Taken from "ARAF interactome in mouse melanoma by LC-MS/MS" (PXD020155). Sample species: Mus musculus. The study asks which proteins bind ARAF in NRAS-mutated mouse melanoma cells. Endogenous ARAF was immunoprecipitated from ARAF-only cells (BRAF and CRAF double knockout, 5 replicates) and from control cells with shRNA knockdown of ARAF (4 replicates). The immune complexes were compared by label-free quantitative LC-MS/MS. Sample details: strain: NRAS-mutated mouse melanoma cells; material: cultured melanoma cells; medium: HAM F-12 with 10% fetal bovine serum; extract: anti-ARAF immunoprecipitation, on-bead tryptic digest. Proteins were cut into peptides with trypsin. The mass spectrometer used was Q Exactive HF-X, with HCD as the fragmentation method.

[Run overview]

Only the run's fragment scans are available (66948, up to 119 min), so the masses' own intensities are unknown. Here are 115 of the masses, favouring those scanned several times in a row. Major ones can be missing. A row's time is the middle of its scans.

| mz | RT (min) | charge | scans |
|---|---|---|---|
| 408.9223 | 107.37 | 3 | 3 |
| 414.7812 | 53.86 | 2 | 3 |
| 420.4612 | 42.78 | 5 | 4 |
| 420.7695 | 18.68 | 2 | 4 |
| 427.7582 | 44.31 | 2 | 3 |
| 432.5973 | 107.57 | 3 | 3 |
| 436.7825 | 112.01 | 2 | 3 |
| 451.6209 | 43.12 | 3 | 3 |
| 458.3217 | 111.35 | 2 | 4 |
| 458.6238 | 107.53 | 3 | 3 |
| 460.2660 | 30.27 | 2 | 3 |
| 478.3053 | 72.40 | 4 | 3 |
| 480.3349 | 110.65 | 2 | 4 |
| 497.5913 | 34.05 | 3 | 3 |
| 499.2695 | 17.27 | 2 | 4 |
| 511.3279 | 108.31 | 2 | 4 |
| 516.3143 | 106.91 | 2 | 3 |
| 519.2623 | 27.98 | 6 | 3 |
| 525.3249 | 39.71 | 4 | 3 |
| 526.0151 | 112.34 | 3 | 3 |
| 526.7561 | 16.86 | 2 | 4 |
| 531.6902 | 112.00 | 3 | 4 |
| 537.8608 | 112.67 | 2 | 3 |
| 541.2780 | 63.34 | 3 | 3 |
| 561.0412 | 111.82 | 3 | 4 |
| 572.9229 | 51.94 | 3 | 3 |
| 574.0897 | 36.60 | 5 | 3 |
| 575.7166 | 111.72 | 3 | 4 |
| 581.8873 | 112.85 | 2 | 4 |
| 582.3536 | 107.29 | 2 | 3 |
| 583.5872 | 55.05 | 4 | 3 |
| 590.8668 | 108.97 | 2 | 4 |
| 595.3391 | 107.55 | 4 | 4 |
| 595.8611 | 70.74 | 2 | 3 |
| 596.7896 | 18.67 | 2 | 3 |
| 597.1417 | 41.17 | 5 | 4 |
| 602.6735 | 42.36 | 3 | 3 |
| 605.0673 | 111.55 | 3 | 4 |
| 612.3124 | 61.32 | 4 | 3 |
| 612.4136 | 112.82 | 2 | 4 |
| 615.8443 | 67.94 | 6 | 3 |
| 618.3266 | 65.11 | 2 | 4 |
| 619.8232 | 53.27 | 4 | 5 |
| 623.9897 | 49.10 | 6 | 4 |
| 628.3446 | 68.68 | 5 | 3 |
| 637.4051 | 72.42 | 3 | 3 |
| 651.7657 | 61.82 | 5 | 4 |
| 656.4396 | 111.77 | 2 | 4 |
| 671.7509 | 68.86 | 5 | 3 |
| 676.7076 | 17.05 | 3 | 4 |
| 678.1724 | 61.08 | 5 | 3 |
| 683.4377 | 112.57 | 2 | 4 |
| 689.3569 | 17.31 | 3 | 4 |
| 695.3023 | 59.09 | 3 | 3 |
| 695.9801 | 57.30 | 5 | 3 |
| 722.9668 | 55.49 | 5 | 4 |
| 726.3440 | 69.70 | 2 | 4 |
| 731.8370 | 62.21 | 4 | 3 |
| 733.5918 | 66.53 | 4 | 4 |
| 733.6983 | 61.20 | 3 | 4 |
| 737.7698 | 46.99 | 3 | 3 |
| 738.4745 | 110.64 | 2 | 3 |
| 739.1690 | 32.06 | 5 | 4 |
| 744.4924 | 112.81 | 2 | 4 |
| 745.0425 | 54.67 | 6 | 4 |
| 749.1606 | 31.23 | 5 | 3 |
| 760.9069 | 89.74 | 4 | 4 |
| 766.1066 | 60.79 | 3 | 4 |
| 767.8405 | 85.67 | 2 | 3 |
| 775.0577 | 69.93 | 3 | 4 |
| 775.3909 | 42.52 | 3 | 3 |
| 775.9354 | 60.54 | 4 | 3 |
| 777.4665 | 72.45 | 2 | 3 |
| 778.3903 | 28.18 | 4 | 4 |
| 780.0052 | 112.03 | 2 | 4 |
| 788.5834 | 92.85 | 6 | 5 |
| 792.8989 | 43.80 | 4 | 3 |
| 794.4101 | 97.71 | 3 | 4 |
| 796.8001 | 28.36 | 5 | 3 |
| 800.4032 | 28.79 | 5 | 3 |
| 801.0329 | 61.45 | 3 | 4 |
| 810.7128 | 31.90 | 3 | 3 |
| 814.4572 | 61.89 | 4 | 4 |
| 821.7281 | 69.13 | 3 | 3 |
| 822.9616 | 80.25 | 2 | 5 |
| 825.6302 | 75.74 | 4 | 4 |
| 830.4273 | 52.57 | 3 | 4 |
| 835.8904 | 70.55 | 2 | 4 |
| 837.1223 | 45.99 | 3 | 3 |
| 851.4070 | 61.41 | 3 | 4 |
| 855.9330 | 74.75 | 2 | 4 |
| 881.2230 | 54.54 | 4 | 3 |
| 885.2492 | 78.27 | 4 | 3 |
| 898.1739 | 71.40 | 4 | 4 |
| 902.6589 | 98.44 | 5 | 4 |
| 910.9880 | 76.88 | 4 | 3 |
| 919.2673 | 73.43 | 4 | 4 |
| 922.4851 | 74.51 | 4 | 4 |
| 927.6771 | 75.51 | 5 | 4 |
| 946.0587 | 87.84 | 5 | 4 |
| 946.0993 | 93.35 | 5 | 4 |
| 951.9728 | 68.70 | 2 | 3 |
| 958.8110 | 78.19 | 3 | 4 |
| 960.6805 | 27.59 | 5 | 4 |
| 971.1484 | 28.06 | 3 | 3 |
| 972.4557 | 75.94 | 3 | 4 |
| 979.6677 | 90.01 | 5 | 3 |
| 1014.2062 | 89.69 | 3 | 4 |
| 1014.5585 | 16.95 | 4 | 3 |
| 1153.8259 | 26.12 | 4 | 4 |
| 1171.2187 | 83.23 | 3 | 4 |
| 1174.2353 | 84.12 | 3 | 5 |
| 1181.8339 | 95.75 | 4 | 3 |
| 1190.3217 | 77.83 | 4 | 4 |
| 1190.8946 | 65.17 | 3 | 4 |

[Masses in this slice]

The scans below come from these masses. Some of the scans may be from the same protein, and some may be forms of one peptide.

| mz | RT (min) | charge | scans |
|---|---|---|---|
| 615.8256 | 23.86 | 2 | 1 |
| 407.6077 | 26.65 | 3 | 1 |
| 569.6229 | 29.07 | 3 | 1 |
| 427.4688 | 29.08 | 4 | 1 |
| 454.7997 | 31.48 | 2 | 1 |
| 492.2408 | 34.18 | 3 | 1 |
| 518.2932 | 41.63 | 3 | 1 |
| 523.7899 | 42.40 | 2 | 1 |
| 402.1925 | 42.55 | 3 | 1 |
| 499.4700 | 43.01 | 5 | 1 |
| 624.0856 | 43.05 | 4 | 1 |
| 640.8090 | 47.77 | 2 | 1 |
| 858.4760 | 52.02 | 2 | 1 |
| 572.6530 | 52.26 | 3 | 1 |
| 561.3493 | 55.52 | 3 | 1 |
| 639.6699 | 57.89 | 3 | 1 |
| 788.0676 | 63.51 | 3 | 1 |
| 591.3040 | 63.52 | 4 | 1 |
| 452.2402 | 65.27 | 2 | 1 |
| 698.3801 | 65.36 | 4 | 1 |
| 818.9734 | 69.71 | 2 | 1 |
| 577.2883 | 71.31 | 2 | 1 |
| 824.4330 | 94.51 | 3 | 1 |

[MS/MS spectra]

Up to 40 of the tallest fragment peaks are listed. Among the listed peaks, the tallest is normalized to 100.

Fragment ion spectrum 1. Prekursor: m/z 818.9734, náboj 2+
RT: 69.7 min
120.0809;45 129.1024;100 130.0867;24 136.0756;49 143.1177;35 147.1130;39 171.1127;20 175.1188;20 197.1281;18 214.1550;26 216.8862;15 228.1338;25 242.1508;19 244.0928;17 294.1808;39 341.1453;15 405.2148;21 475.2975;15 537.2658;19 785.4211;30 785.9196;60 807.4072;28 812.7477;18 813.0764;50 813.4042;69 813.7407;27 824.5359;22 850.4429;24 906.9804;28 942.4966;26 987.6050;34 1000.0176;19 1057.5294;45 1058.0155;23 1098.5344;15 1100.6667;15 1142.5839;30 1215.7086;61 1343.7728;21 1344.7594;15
Peak assignments: 147.1130 [y1 +K], 294.1808 [y2 +F], 537.2658 [y4 +DQ], 813.4042 [y6 +YI], 824.5359 [b7], 987.6050 [b8 +Y], 1100.6667 [b9 +I], 1215.7086 [b10 +D], 1343.7728 [b11 +Q], 129.1024 [y1-H2O], 130.0867 [y1-NH3], 405.2148 [y3-NH3], 120.0809 [imm F], 136.0756 [imm Y]
Match: LIRLQSLYIDQFK
Match confidence: 0.99
From: KAT8 regulatory NSL complex subunit 2 (Kansl2, Q8BQR4)

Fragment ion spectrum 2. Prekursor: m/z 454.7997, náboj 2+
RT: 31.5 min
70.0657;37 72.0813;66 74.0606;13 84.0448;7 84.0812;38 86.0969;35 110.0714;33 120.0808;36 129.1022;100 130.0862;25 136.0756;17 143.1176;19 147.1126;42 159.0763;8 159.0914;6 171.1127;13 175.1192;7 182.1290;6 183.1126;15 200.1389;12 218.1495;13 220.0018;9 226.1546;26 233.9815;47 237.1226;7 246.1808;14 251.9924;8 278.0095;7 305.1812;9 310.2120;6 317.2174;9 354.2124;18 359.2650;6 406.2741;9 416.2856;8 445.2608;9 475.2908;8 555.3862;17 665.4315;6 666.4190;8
Peak assignments: 147.1126 [y1 +K], 246.1808 [y2 +V], 359.2650 [y3 +I], 555.3862 [y5 +PV], 406.2741 [y7²⁺ +KQ], 226.1546 [b2 +PK], 354.2124 [b3 +Q], 129.1022 [y1-H2O], 130.0862 [y1-NH3], 666.4190 [y6-NH3], 310.2120 [int(PVI)], 70.0657 [imm P], 72.0813 [imm V], 84.0448 [imm Q-NH3], 84.0812 [imm K-NH3], 86.0969 [imm L/I]
Match: PKQPVIVK
Match confidence: 0.99
From: Large ribosomal subunit protein uL15 (Rpl27a, P14115)

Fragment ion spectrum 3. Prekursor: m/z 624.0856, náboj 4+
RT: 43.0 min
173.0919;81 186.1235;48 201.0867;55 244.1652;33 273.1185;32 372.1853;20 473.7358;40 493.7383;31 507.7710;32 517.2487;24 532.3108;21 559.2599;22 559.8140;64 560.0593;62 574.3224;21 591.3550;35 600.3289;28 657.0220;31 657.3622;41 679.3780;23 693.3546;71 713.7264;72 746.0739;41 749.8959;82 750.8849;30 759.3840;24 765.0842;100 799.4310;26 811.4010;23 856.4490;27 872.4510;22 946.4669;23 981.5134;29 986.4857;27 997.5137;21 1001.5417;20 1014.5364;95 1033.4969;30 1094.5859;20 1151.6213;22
Peak assignments: 532.3108 [y5], 679.3780 [y6 +F], 1014.5364 [y9 +PTH], 507.7710 [y9²⁺], 600.3289 [y11²⁺ +GK], 799.4310 [y15²⁺], 657.0220 [y18³⁺ +NRT], 713.7264 [y20³⁺ +GL], 746.0739 [y21³⁺ +P], 765.0842 [y22³⁺ +G], 201.0867 [b2 +AE], 981.5134 [b19²⁺], 997.5137 [y9-NH3], 173.0919 [a2], 186.1235 [int(GK)], 657.3622 [y18³⁺+i]
Match: AEGPGLNRTGVELGKPTHFTVNAK
Match confidence: 0.90
From: Filamin-A (Flna, Q8BTM8)

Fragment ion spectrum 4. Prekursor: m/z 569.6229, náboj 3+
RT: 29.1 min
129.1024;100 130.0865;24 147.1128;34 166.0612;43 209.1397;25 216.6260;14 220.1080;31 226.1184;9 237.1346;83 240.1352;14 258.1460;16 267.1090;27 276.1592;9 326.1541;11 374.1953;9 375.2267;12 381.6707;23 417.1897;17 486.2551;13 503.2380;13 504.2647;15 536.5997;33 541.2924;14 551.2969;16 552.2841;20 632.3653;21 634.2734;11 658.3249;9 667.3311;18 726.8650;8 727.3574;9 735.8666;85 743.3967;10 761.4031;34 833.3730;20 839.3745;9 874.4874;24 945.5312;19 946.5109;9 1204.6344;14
Peak assignments: 147.1128 [y1 +K], 276.1592 [y2 +E], 375.2267 [y3 +V], 504.2647 [y4 +E], 632.3653 [y5 +K], 761.4031 [y6 +E], 874.4874 [y7 +L], 945.5312 [y8 +A], 1204.6344 [y10 +MQ], 667.3311 [y11²⁺ +E], 735.8666 [y12²⁺ +H], 536.5997 [y13³⁺ +H], 237.1346 [b2 +VH], 374.1953 [b3 +H], 503.2380 [b4 +E], 634.2734 [b5 +M], 381.6707 [b6²⁺ +Q], 833.3730 [b7 +A], 417.1897 [b7²⁺], 129.1024 [y1-H2O], 130.0865 [y1-NH3], 258.1460 [y2-H2O], 486.2551 [y4-H2O], 743.3967 [y6-H2O], 658.3249 [y11-H2O²⁺], 726.8650 [y12-H2O²⁺], 727.3574 [y12-NH3²⁺], 209.1397 [a2], 267.1090 [int(HE)]
Match: VHHEMQALEKEVEK
Match confidence: 0.99
From: Mediator of RNA polymerase II transcription subunit 4 (Med4, Q9CQA5)

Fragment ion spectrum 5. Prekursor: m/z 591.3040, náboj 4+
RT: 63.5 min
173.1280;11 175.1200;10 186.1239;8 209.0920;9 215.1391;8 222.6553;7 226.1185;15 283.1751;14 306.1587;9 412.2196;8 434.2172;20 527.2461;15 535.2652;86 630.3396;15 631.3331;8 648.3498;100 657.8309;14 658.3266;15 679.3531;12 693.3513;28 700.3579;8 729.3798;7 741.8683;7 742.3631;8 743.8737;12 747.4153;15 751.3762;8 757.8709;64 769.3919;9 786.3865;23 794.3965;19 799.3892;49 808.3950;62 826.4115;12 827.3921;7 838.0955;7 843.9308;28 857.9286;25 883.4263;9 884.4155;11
Peak assignments: 175.1200 [y1 +R], 306.1587 [y2 +M], 434.2172 [y3 +Q], 535.2652 [y4 +T], 648.3498 [y5 +L], 747.4153 [y6 +V], 657.8309 [b11²⁺], 693.3513 [b12²⁺ +A], 757.8709 [b13²⁺ +E], 808.3950 [b14²⁺ +T], 857.9286 [b15²⁺ +V], 630.3396 [y5-H2O], 799.3892 [b14-H2O²⁺], 215.1391 [int(LT)], 658.3266 [b11²⁺+i]
Match: DNPERRYNVLGAETVLTQMR
Match confidence: 0.99
From: Heterogeneous nuclear ribonucleoprotein U-like protein 2 (Hnrnpul2, Q00PI9)

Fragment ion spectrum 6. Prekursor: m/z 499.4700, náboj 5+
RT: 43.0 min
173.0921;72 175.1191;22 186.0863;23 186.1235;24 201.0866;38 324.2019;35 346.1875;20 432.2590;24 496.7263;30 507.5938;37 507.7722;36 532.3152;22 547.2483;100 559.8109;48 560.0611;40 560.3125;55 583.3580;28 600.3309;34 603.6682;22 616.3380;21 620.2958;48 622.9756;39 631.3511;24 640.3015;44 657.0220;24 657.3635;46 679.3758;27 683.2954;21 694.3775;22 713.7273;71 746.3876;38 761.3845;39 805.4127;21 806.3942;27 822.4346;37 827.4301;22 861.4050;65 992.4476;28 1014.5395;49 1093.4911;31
Same neutral mass as scan 3, in a different charge state and at about the same time. Recurring here: that scan's b2, y5, y6, y9, y9²⁺, y11²⁺, y18³⁺ and y20³⁺.
Peak assignments: 532.3152 [y5], 679.3758 [y6 +F], 1014.5395 [y9 +PTH], 507.7722 [y9²⁺], 600.3309 [y11²⁺ +GK], 657.0220 [y18³⁺], 713.7273 [y20³⁺ +GL], 201.0866 [b2 +AE], 173.0921 [a2]
Match: AEGPGLNRTGVELGKPTHFTVNAK
Match confidence: 0.90
From: Filamin-A (Flna, Q8BTM8)
Further peaks fit a co-eluting peptide: MGRFQVSVTMDDAQKER/4 at m/z 500.24, with 175.1191 [y1], 432.2590 [y3], 560.3125 [y4], 620.2958 [b5], 631.3511 [y5], 806.3942 [b7], 861.4050 [y7], 992.4476 [y8], 1093.4911 [y9]

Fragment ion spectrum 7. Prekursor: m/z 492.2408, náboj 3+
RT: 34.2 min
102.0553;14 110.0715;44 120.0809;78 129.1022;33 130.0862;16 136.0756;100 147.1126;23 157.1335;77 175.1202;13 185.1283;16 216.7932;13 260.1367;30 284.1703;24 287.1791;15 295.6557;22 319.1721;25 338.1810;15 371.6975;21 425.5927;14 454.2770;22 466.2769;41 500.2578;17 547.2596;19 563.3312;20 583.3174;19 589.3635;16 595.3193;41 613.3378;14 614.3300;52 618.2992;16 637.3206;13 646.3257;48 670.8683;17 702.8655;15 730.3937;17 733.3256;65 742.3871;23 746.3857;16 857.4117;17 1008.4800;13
Peak assignments: 147.1126 [y1 +K], 466.2769 [y3 +YR], 595.3193 [y4 +E], 742.3871 [y5 +F], 371.6975 [y5²⁺], 857.4117 [y6 +D], 547.2596 [b5], 618.2992 [b6 +A], 733.3256 [b7 +D], 129.1022 [y1-H2O], 130.0862 [y1-NH3], 102.0553 [imm E], 120.0809 [imm F], 136.0756 [imm Y]
Match: GGREFADFEYRK
Match confidence: 0.99
From: Protein LSM14 homolog A (Lsm14a, Q8K2F8)
Further peaks fit a co-eluting peptide: ALM[Oxidation]RLEYEGLHK/3 at m/z 492.59, with 185.1283 [b2], 284.1703 [y2], 454.2770 [y4], 583.3174 [y5], 730.3937 [b6], 746.3857 [y6]

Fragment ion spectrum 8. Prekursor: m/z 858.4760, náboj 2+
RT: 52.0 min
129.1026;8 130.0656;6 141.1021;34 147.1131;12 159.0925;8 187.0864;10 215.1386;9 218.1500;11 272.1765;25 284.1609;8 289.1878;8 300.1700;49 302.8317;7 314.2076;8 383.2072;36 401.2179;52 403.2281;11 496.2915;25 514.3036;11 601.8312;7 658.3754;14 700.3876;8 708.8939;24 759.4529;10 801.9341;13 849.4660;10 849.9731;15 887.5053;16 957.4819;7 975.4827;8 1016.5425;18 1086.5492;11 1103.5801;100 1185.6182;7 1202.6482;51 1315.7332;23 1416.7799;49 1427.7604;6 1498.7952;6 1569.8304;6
Peak assignments: 147.1131 [y1 +K], 218.1500 [y2 +A], 289.1878 [y3 +A], 403.2281 [y4 +N], 759.4529 [y7 +TRV], 887.5053 [y8 +Q], 1016.5425 [y9 +E], 1103.5801 [y10 +S], 1202.6482 [y11 +V], 601.8312 [y11²⁺], 1315.7332 [y12 +L], 658.3754 [y12²⁺], 1416.7799 [y13 +T], 708.8939 [y13²⁺], 801.9341 [y14²⁺ +W], 300.1700 [b2 +LW], 401.2179 [b3 +T], 514.3036 [b4 +L], 1427.7604 [b12], 1498.7952 [b13 +A], 1569.8304 [b14 +A], 129.1026 [y1-H2O], 1086.5492 [y10-NH3], 1185.6182 [y11-NH3], 700.3876 [y13-NH3²⁺], 383.2072 [b3-H2O], 496.2915 [b4-H2O], 272.1765 [a2], 849.4660 [p-H2O²⁺], 849.9731 [p-NH3²⁺], 215.1386 [int(TL)], 314.2076 [int(TLV)], 159.0925 [imm W]
Match: LWTLVSEQTRVNAAK
Match confidence: 0.99
From: Large ribosomal subunit protein uL15 (Rpl27a, P14115)

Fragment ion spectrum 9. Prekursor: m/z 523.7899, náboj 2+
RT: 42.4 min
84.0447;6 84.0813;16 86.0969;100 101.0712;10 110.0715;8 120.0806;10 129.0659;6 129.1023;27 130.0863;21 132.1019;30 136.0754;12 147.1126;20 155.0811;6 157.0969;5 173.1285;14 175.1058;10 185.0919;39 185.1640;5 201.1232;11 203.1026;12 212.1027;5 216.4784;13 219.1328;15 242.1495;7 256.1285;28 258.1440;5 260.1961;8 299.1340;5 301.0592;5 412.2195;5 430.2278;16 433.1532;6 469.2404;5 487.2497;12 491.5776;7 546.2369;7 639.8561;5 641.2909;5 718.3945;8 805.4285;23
Peak assignments: 147.1126 [y1 +K], 260.1961 [y2 +I], 718.3945 [y6], 805.4285 [y7 +S], 129.0659 [b2 +GA], 242.1495 [b3 +I], 129.1023 [y1-H2O], 130.0863 [y1-NH3], 101.0712 [a2], 433.1532 [int(SSEE)], 84.0447 [imm E-H2O], 84.0813 [imm K-NH3], 86.0969 [imm L/I]
Match: GAISSEEIIK
Match confidence: 0.99
From: Mediator of RNA polymerase II transcription subunit 4 (Med4, Q9CQA5)

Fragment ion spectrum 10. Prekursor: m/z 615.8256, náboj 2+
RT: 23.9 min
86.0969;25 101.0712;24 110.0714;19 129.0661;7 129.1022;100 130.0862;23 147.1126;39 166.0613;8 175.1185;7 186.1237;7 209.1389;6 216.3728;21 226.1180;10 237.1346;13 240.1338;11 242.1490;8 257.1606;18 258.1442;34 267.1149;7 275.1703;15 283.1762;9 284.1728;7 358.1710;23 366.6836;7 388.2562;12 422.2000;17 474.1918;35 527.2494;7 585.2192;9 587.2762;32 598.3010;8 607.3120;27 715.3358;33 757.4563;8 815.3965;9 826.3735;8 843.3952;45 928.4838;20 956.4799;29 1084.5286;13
Peak assignments: 147.1126 [y1 +K], 275.1703 [y2 +Q], 388.2562 [y3 +L], 757.4563 [y6 +IQQ], 474.1918 [b4], 587.2762 [b5 +I], 715.3358 [b6 +Q], 358.1710 [b6²⁺], 843.3952 [b7 +Q], 422.2000 [b7²⁺], 956.4799 [b8 +L], 1084.5286 [b9 +Q], 129.1022 [y1-H2O], 130.0862 [y1-NH3], 257.1606 [y2-H2O], 258.1442 [y2-NH3], 826.3735 [b7-NH3], 815.3965 [a7], 928.4838 [a8], 607.3120 [p-NH3²⁺], 242.1490 [int(IQ)], 86.0969 [imm L/I], 101.0712 [imm Q]
Match: RDSDIQQLQK
Match confidence: 0.99
From: Mediator of RNA polymerase II transcription subunit 4 (Med4, Q9CQA5)

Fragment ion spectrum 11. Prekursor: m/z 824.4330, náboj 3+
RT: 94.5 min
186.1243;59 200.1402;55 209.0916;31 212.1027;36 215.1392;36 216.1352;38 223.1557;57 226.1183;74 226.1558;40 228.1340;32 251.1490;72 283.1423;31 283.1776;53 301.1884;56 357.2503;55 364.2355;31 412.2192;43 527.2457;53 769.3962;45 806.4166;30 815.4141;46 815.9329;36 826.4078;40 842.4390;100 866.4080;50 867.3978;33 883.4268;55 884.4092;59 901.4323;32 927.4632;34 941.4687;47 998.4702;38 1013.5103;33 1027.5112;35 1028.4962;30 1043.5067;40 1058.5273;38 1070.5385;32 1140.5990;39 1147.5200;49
Peak assignments: 357.2503 [y3 +PLK], 842.4390 [y7], 1147.5200 [b9], 815.4141 [b14²⁺], 806.4166 [b14-H2O²⁺]
Match: EEVLRDFEELAGKLPWSDPLK
Match confidence: 0.30
From: tRNA (guanine(6)-N(2))-methyltransferase THUMP3 (Thumpd3, P97770), if the peptide is right

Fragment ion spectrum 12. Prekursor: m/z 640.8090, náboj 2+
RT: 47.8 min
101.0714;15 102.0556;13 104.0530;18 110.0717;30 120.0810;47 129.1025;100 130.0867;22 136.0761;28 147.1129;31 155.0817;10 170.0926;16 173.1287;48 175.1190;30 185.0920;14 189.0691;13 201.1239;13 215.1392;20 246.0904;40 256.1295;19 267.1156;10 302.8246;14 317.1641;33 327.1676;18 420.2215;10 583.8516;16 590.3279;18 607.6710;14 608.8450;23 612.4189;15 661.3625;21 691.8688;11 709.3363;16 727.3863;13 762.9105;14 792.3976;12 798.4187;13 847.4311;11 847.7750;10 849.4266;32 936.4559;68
Peak assignments: 175.1190 [y1 +R], 420.2215 [y4 +GST], 590.3279 [y6 +GL], 661.3625 [y7 +A], 792.3976 [y8 +M], 849.4266 [y9 +G], 936.4559 [y10 +S], 189.0691 [b2 +MG], 246.0904 [b3 +G], 104.0530 [imm M]
Match: MGGVSGMAGLGSTR
Match confidence: 0.99
From: Mediator of RNA polymerase II transcription subunit 4 (Med4, Q9CQA5)

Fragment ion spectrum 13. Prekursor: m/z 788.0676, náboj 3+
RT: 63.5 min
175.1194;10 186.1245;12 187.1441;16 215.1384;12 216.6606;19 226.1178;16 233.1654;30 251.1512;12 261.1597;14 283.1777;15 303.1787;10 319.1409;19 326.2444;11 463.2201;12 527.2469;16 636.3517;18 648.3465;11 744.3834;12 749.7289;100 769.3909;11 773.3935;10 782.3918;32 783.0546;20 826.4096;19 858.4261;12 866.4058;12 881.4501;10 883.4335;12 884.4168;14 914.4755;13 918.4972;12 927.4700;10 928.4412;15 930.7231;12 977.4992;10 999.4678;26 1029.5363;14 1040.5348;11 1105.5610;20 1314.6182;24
Peak assignments: 175.1194 [y1 +R], 648.3465 [y5], 977.4992 [y8 +ETV], 1105.5610 [y10 +GA], 914.4755 [b16²⁺], 782.3918 [p-NH3³⁺]
Match: DNPERRYNVLGAETVLTQMR
Match confidence: 0.90
From: Heterogeneous nuclear ribonucleoprotein U-like protein 2 (Hnrnpul2, Q00PI9)

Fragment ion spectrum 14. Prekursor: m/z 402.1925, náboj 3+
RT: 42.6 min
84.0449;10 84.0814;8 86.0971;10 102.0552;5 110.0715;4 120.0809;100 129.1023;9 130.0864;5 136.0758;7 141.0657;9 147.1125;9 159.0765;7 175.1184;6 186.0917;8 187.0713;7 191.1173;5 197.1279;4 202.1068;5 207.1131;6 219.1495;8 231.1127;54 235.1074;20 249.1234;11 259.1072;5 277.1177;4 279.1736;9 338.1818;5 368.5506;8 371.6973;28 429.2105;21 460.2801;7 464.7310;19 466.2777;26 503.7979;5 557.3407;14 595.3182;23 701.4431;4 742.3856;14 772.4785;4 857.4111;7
Relative to scan 7, the neutral mass is about 270.14 Da lighter. Recurring here: scan 7's y1, y3, y4, y5, y5²⁺ and y6. Shifted by that mass: scan 7's b5 to 277.1177 (b2 here).
Peak assignments: 147.1125 [y1 +K], 466.2777 [y3 +YR], 595.3182 [y4 +E], 742.3856 [y5 +F], 371.6973 [y5²⁺], 857.4111 [y6 +D], 429.2105 [y6²⁺], 464.7310 [y7²⁺ +A], 277.1177 [b2 +EF], 129.1023 [y1-H2O], 130.0864 [y1-NH3], 259.1072 [b2-H2O], 102.0552 [a1], 249.1234 [a2], 159.0765 [int(AD-CO)], 187.0713 [int(AD)], 84.0449 [imm E-H2O], 84.0814 [imm K-NH3], 120.0809 [imm F], 136.0758 [imm Y]
Match: EFADFEYRK
Match confidence: 0.99
From: Protein LSM14 homolog A (Lsm14a, Q8K2F8)

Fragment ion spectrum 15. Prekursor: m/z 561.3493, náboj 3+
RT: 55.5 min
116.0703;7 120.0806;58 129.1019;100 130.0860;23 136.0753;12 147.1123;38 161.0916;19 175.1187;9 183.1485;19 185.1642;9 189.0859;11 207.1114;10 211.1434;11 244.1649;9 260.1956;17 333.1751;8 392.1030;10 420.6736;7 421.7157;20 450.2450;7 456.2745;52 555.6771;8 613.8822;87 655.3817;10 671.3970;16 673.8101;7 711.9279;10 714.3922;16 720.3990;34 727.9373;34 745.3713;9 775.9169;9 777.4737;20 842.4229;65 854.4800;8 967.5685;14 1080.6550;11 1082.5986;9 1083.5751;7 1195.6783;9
Peak assignments: 147.1123 [y1 +K], 260.1956 [y2 +L], 613.8822 [y11²⁺], 671.3970 [y12²⁺ +D], 727.9373 [y13²⁺ +I], 777.4737 [y14²⁺ +V], 655.3817 [b12²⁺], 711.9279 [b13²⁺ +L], 129.1019 [y1-H2O], 130.0860 [y1-NH3], 211.1434 [b2-NH3], 555.6771 [p-NH3³⁺], 136.0753 [imm Y]
Match: KVIDPVAPRYVALLK
Match confidence: 0.99
From: Bifunctional glutamate/proline--tRNA ligase (Eprs1, Q8CGC7)

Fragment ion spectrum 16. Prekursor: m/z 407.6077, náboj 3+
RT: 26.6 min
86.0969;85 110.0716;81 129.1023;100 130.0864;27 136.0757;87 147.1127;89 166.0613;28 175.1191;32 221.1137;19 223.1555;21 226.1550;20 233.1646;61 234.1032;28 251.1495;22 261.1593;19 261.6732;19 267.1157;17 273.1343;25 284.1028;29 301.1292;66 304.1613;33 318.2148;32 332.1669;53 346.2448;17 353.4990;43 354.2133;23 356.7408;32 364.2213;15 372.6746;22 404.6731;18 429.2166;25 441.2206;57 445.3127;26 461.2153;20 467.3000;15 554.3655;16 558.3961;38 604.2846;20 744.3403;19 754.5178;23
Peak assignments: 147.1127 [y1 +K], 346.2448 [y3 +KA], 445.3127 [y4 +V], 558.3961 [y5 +I], 754.5178 [y7 +PV], 554.3655 [y10²⁺ +PKQ], 467.3000 [b4], 129.1023 [y1-H2O], 130.0864 [y1-NH3], 354.2133 [int(PKQ)], 86.0969 [imm L/I]
Match: LPKQPVIVKAK
Match confidence: 0.99
From: Large ribosomal subunit protein uL15 (Rpl27a, P14115)

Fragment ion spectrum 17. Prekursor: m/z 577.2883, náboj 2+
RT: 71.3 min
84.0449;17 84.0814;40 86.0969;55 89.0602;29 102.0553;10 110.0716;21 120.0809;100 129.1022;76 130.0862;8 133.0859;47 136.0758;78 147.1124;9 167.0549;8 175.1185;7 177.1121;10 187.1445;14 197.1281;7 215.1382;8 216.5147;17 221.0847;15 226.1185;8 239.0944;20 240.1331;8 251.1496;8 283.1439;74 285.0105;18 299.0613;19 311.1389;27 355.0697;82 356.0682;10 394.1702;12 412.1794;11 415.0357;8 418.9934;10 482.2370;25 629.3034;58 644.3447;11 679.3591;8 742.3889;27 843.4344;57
Peak assignments: 482.2370 [y4], 629.3034 [y5 +F], 742.3889 [y6 +L], 843.4344 [y7 +T], 311.1389 [b2 +FY], 283.1439 [a2], 187.1445 [int(TL-CO)], 197.1281 [int(TL-H2O)], 215.1382 [int(TL)], 86.0969 [imm L/I], 120.0809 [imm F], 136.0758 [imm Y]
Match: FYTLFGRSY
Match confidence: 0.99
From: Bifunctional glutamate/proline--tRNA ligase (Eprs1, Q8CGC7)

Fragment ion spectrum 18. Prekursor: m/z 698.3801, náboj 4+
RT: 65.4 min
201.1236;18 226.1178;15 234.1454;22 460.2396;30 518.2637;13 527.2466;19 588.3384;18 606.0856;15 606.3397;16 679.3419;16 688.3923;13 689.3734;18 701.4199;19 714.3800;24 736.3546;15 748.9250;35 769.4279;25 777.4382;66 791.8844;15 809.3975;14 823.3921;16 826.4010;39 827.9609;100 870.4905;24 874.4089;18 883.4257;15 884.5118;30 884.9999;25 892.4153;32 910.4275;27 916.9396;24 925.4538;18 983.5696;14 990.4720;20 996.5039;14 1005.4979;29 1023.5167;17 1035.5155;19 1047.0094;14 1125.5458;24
Peak assignments: 748.9250 [y13²⁺], 777.4382 [y14²⁺ +G], 827.9609 [y15²⁺ +T], 884.5118 [y16²⁺ +L], 679.3419 [b6], 823.3921 [b8 +GS], 910.4275 [b9 +S], 1023.5167 [b10 +L], 892.4153 [b9-H2O], 1005.4979 [b10-H2O], 201.1236 [a2]
Match: VEHEALGSSLLTGPEGLLAKERENLK
Match confidence: 0.90
From: KAT8 regulatory NSL complex subunit 2 (Kansl2, Q8BQR4)
Further peaks fit a co-eluting peptide: KPLQEDDVAEIQHAEEFLIKPESK/4 at m/z 699.11, with 234.1454 [y2], 460.2396 [y4], 588.3384 [y5], 701.4199 [y6], 826.4010 [b7], 996.5039 [b9], 1125.5458 [b10]

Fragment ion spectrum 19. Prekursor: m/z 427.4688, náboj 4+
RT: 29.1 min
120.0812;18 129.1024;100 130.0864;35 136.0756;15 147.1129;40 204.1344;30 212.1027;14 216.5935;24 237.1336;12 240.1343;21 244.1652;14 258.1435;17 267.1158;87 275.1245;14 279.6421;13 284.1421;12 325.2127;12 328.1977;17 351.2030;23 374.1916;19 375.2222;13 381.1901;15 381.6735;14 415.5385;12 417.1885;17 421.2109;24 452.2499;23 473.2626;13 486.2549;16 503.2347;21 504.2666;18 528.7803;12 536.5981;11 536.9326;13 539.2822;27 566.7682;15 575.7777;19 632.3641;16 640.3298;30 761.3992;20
Same neutral mass as scan 4, in a different charge state and at about the same time. Shared peaks include scan 4's b6²⁺, b7²⁺, y1, y3, y4, y5, y6 and y13³⁺.
Peak assignments: 147.1129 [y1 +K], 375.2222 [y3 +VE], 504.2666 [y4 +E], 632.3641 [y5 +K], 761.3992 [y6 +E], 473.2626 [y8²⁺ +AL], 536.5981 [y13³⁺], 237.1336 [b2 +VH], 374.1916 [b3 +H], 503.2347 [b4 +E], 381.6735 [b6²⁺ +MQ], 417.1885 [b7²⁺ +A], 129.1024 [y1-H2O], 130.0864 [y1-NH3], 258.1435 [y2-H2O], 486.2549 [y4-H2O], 528.7803 [y9-NH3²⁺], 536.9326 [y13³⁺+i]
Match: VHHEMQALEKEVEK
Match confidence: 0.99
From: Mediator of RNA polymerase II transcription subunit 4 (Med4, Q9CQA5)

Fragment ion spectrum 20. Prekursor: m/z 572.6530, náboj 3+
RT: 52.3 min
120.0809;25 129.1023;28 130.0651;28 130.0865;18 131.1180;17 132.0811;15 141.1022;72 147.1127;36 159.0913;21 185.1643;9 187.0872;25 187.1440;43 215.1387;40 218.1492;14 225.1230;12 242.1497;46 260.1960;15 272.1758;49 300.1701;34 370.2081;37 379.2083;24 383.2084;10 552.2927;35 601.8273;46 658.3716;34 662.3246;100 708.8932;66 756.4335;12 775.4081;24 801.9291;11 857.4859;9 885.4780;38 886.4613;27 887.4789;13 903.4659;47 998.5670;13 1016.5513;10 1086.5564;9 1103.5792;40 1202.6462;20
Same neutral mass as scan 8, in a different charge state and at about the same time. The peaks in common include that scan's y2, y9, y10, y11, y11²⁺, y12²⁺, y13²⁺ and y14²⁺.
Peak assignments: 147.1127 [y1 +K], 218.1492 [y2 +A], 1016.5513 [y9], 1103.5792 [y10 +S], 552.2927 [y10²⁺], 1202.6462 [y11 +V], 601.8273 [y11²⁺], 658.3716 [y12²⁺ +L], 708.8932 [y13²⁺ +T], 801.9291 [y14²⁺ +W], 300.1701 [b2 +LW], 129.1023 [y1-H2O], 130.0865 [y1-NH3], 1086.5564 [y10-NH3], 383.2084 [b3-H2O], 272.1758 [a2], 159.0913 [imm W]
Match: LWTLVSEQTRVNAAK
Match confidence: 0.99
From: Large ribosomal subunit protein uL15 (Rpl27a, P14115)

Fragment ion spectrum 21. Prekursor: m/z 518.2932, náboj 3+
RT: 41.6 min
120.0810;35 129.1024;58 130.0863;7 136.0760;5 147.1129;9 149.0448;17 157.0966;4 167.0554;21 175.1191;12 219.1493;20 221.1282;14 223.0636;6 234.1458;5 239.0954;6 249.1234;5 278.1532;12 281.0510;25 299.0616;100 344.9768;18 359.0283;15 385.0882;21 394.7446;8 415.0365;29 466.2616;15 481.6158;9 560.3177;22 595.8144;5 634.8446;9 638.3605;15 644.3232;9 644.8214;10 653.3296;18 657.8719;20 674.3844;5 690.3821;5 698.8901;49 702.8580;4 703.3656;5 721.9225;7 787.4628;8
Peak assignments: 147.1129 [y1 +K], 278.1532 [y2 +M], 698.8901 [y12²⁺], 466.2616 [y12³⁺], 157.0966 [b2 +GV], 638.3605 [b12²⁺], 130.0863 [y1-NH3], 690.3821 [y12-NH3²⁺], 129.1024 [a2]
Match: GVPVRLEVGPRDMK
Match confidence: 0.90
From: Bifunctional glutamate/proline--tRNA ligase (Eprs1, Q8CGC7)

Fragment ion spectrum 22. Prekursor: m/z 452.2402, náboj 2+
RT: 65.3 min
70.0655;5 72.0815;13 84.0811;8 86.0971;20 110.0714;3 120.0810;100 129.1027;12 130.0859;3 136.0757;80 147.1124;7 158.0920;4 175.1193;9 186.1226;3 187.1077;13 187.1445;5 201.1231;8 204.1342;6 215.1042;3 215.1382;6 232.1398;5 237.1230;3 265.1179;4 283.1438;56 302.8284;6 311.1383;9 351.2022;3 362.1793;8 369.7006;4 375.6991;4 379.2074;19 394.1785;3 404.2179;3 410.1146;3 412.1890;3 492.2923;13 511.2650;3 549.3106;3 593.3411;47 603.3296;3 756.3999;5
Relative to scan 17, the neutral mass is about 250.10 Da lighter. Shared peaks include that scan's b2. Shifted by that mass: that scan's y4 to 232.1398 (y2 here), y5 to 379.2074 (y3 here), y6 to 492.2923 (y4 here), y7 to 593.3411 (y5 here).
Peak assignments: 175.1193 [y1 +R], 232.1398 [y2 +G], 379.2074 [y3 +F], 492.2923 [y4 +L], 593.3411 [y5 +T], 756.3999 [y6 +Y], 311.1383 [b2 +FY], 412.1890 [b3 +T], 158.0920 [y1-NH3], 362.1793 [y3-NH3], 369.7006 [y6-H2O²⁺], 394.1785 [b3-H2O], 283.1438 [a2], 187.1445 [int(TL-CO)], 215.1382 [int(TL)], 237.1230 [int(YT-CO)], 265.1179 [int(YT)], 86.0971 [imm L/I], 120.0810 [imm F], 136.0757 [imm Y]
Match: FYTLFGR
Match confidence: 0.99
From: Bifunctional glutamate/proline--tRNA ligase (Eprs1, Q8CGC7)

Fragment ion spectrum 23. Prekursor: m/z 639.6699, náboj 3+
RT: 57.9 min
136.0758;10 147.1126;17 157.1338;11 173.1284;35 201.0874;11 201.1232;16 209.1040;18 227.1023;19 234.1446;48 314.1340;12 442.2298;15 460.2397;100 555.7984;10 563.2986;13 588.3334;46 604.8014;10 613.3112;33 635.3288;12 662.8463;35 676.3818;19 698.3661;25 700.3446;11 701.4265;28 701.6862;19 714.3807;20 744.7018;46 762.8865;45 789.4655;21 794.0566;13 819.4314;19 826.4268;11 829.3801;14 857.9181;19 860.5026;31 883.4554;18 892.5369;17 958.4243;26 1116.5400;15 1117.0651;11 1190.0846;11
Peak assignments: 147.1126 [y1 +K], 563.2986 [y4 +MRE], 676.3818 [y5 +I], 789.4655 [y6 +L], 860.5026 [y7 +A], 826.4268 [y14²⁺], 209.1040 [b2 +HA], 700.3446 [b7], 829.3801 [b8 +E], 958.4243 [b9 +E], 136.0758 [imm Y]
Match: HAGVYTAEEVALIMREK
Match confidence: 0.99
From: KAT8 regulatory NSL complex subunit 2 (Kansl2, Q8BQR4)

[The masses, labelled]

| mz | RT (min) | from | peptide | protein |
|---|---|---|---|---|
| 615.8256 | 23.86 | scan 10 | RDSDIQQLQK | Med4 |
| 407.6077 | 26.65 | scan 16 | LPKQPVIVKAK | Rpl27a |
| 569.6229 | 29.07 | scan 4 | VHHEMQALEKEVEK | Med4 |
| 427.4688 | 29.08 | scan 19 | VHHEMQALEKEVEK | Med4 |
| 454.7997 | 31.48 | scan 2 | PKQPVIVK | Rpl27a |
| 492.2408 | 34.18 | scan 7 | GGREFADFEYRK | Lsm14a |
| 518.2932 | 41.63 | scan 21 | GVPVRLEVGPRDMK | Eprs1 |
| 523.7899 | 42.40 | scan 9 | GAISSEEIIK | Med4 |
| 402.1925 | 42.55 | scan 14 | EFADFEYRK | Lsm14a |
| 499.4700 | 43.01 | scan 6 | AEGPGLNRTGVELGKPTHFTVNAK | Flna |
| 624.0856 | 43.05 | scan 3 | AEGPGLNRTGVELGKPTHFTVNAK | Flna |
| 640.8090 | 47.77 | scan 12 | MGGVSGMAGLGSTR | Med4 |
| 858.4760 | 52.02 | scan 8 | LWTLVSEQTRVNAAK | Rpl27a |
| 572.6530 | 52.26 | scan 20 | LWTLVSEQTRVNAAK | Rpl27a |
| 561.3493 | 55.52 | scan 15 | KVIDPVAPRYVALLK | Eprs1 |
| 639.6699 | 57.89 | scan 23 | HAGVYTAEEVALIMREK | Kansl2 |
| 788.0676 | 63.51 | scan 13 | DNPERRYNVLGAETVLTQMR | Hnrnpul2 |
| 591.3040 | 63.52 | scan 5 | DNPERRYNVLGAETVLTQMR | Hnrnpul2 |
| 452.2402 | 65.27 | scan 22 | FYTLFGR | Eprs1 |
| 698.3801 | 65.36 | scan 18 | VEHEALGSSLLTGPEGLLAKERENLK | Kansl2 |
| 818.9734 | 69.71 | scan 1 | LIRLQSLYIDQFK | Kansl2 |
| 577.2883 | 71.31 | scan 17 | FYTLFGRSY | Eprs1 |
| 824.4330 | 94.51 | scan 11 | EEVLRDFEELAGKLPWSDPLK (only a guess) | Thumpd3, if the peptide is right |

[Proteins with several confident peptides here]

- Scans 1, 18 and 23: 3 peptides of KAT8 regulatory NSL complex subunit 2 (Kansl2, Q8BQR4). These scans cover residues 183-212 and 231-256 of its 486 residues.
- Scans 2, 8, 16 and 20: 3 peptides of Large ribosomal subunit protein uL15 (Rpl27a, P14115). These scans cover residues 78-92 and 117-127 of its 148 residues.
- Scans 4, 9, 10, 12 and 19: 4 peptides of Mediator of RNA polymerase II transcription subunit 4 (Med4, Q9CQA5). These scans cover residues 14-27, 89-112 and 141-150 of its 270 residues.
- Scans 7 and 14: 2 peptides of Protein LSM14 homolog A (Lsm14a, Q8K2F8). These scans cover residues 445-456 of its 462 residues.
- Scans 15, 17, 21 and 22: 4 peptides of Bifunctional glutamate/proline--tRNA ligase (Eprs1, Q8CGC7). These scans cover residues 498-512, 1362-1375 and 1504-1512 of its 1512 residues.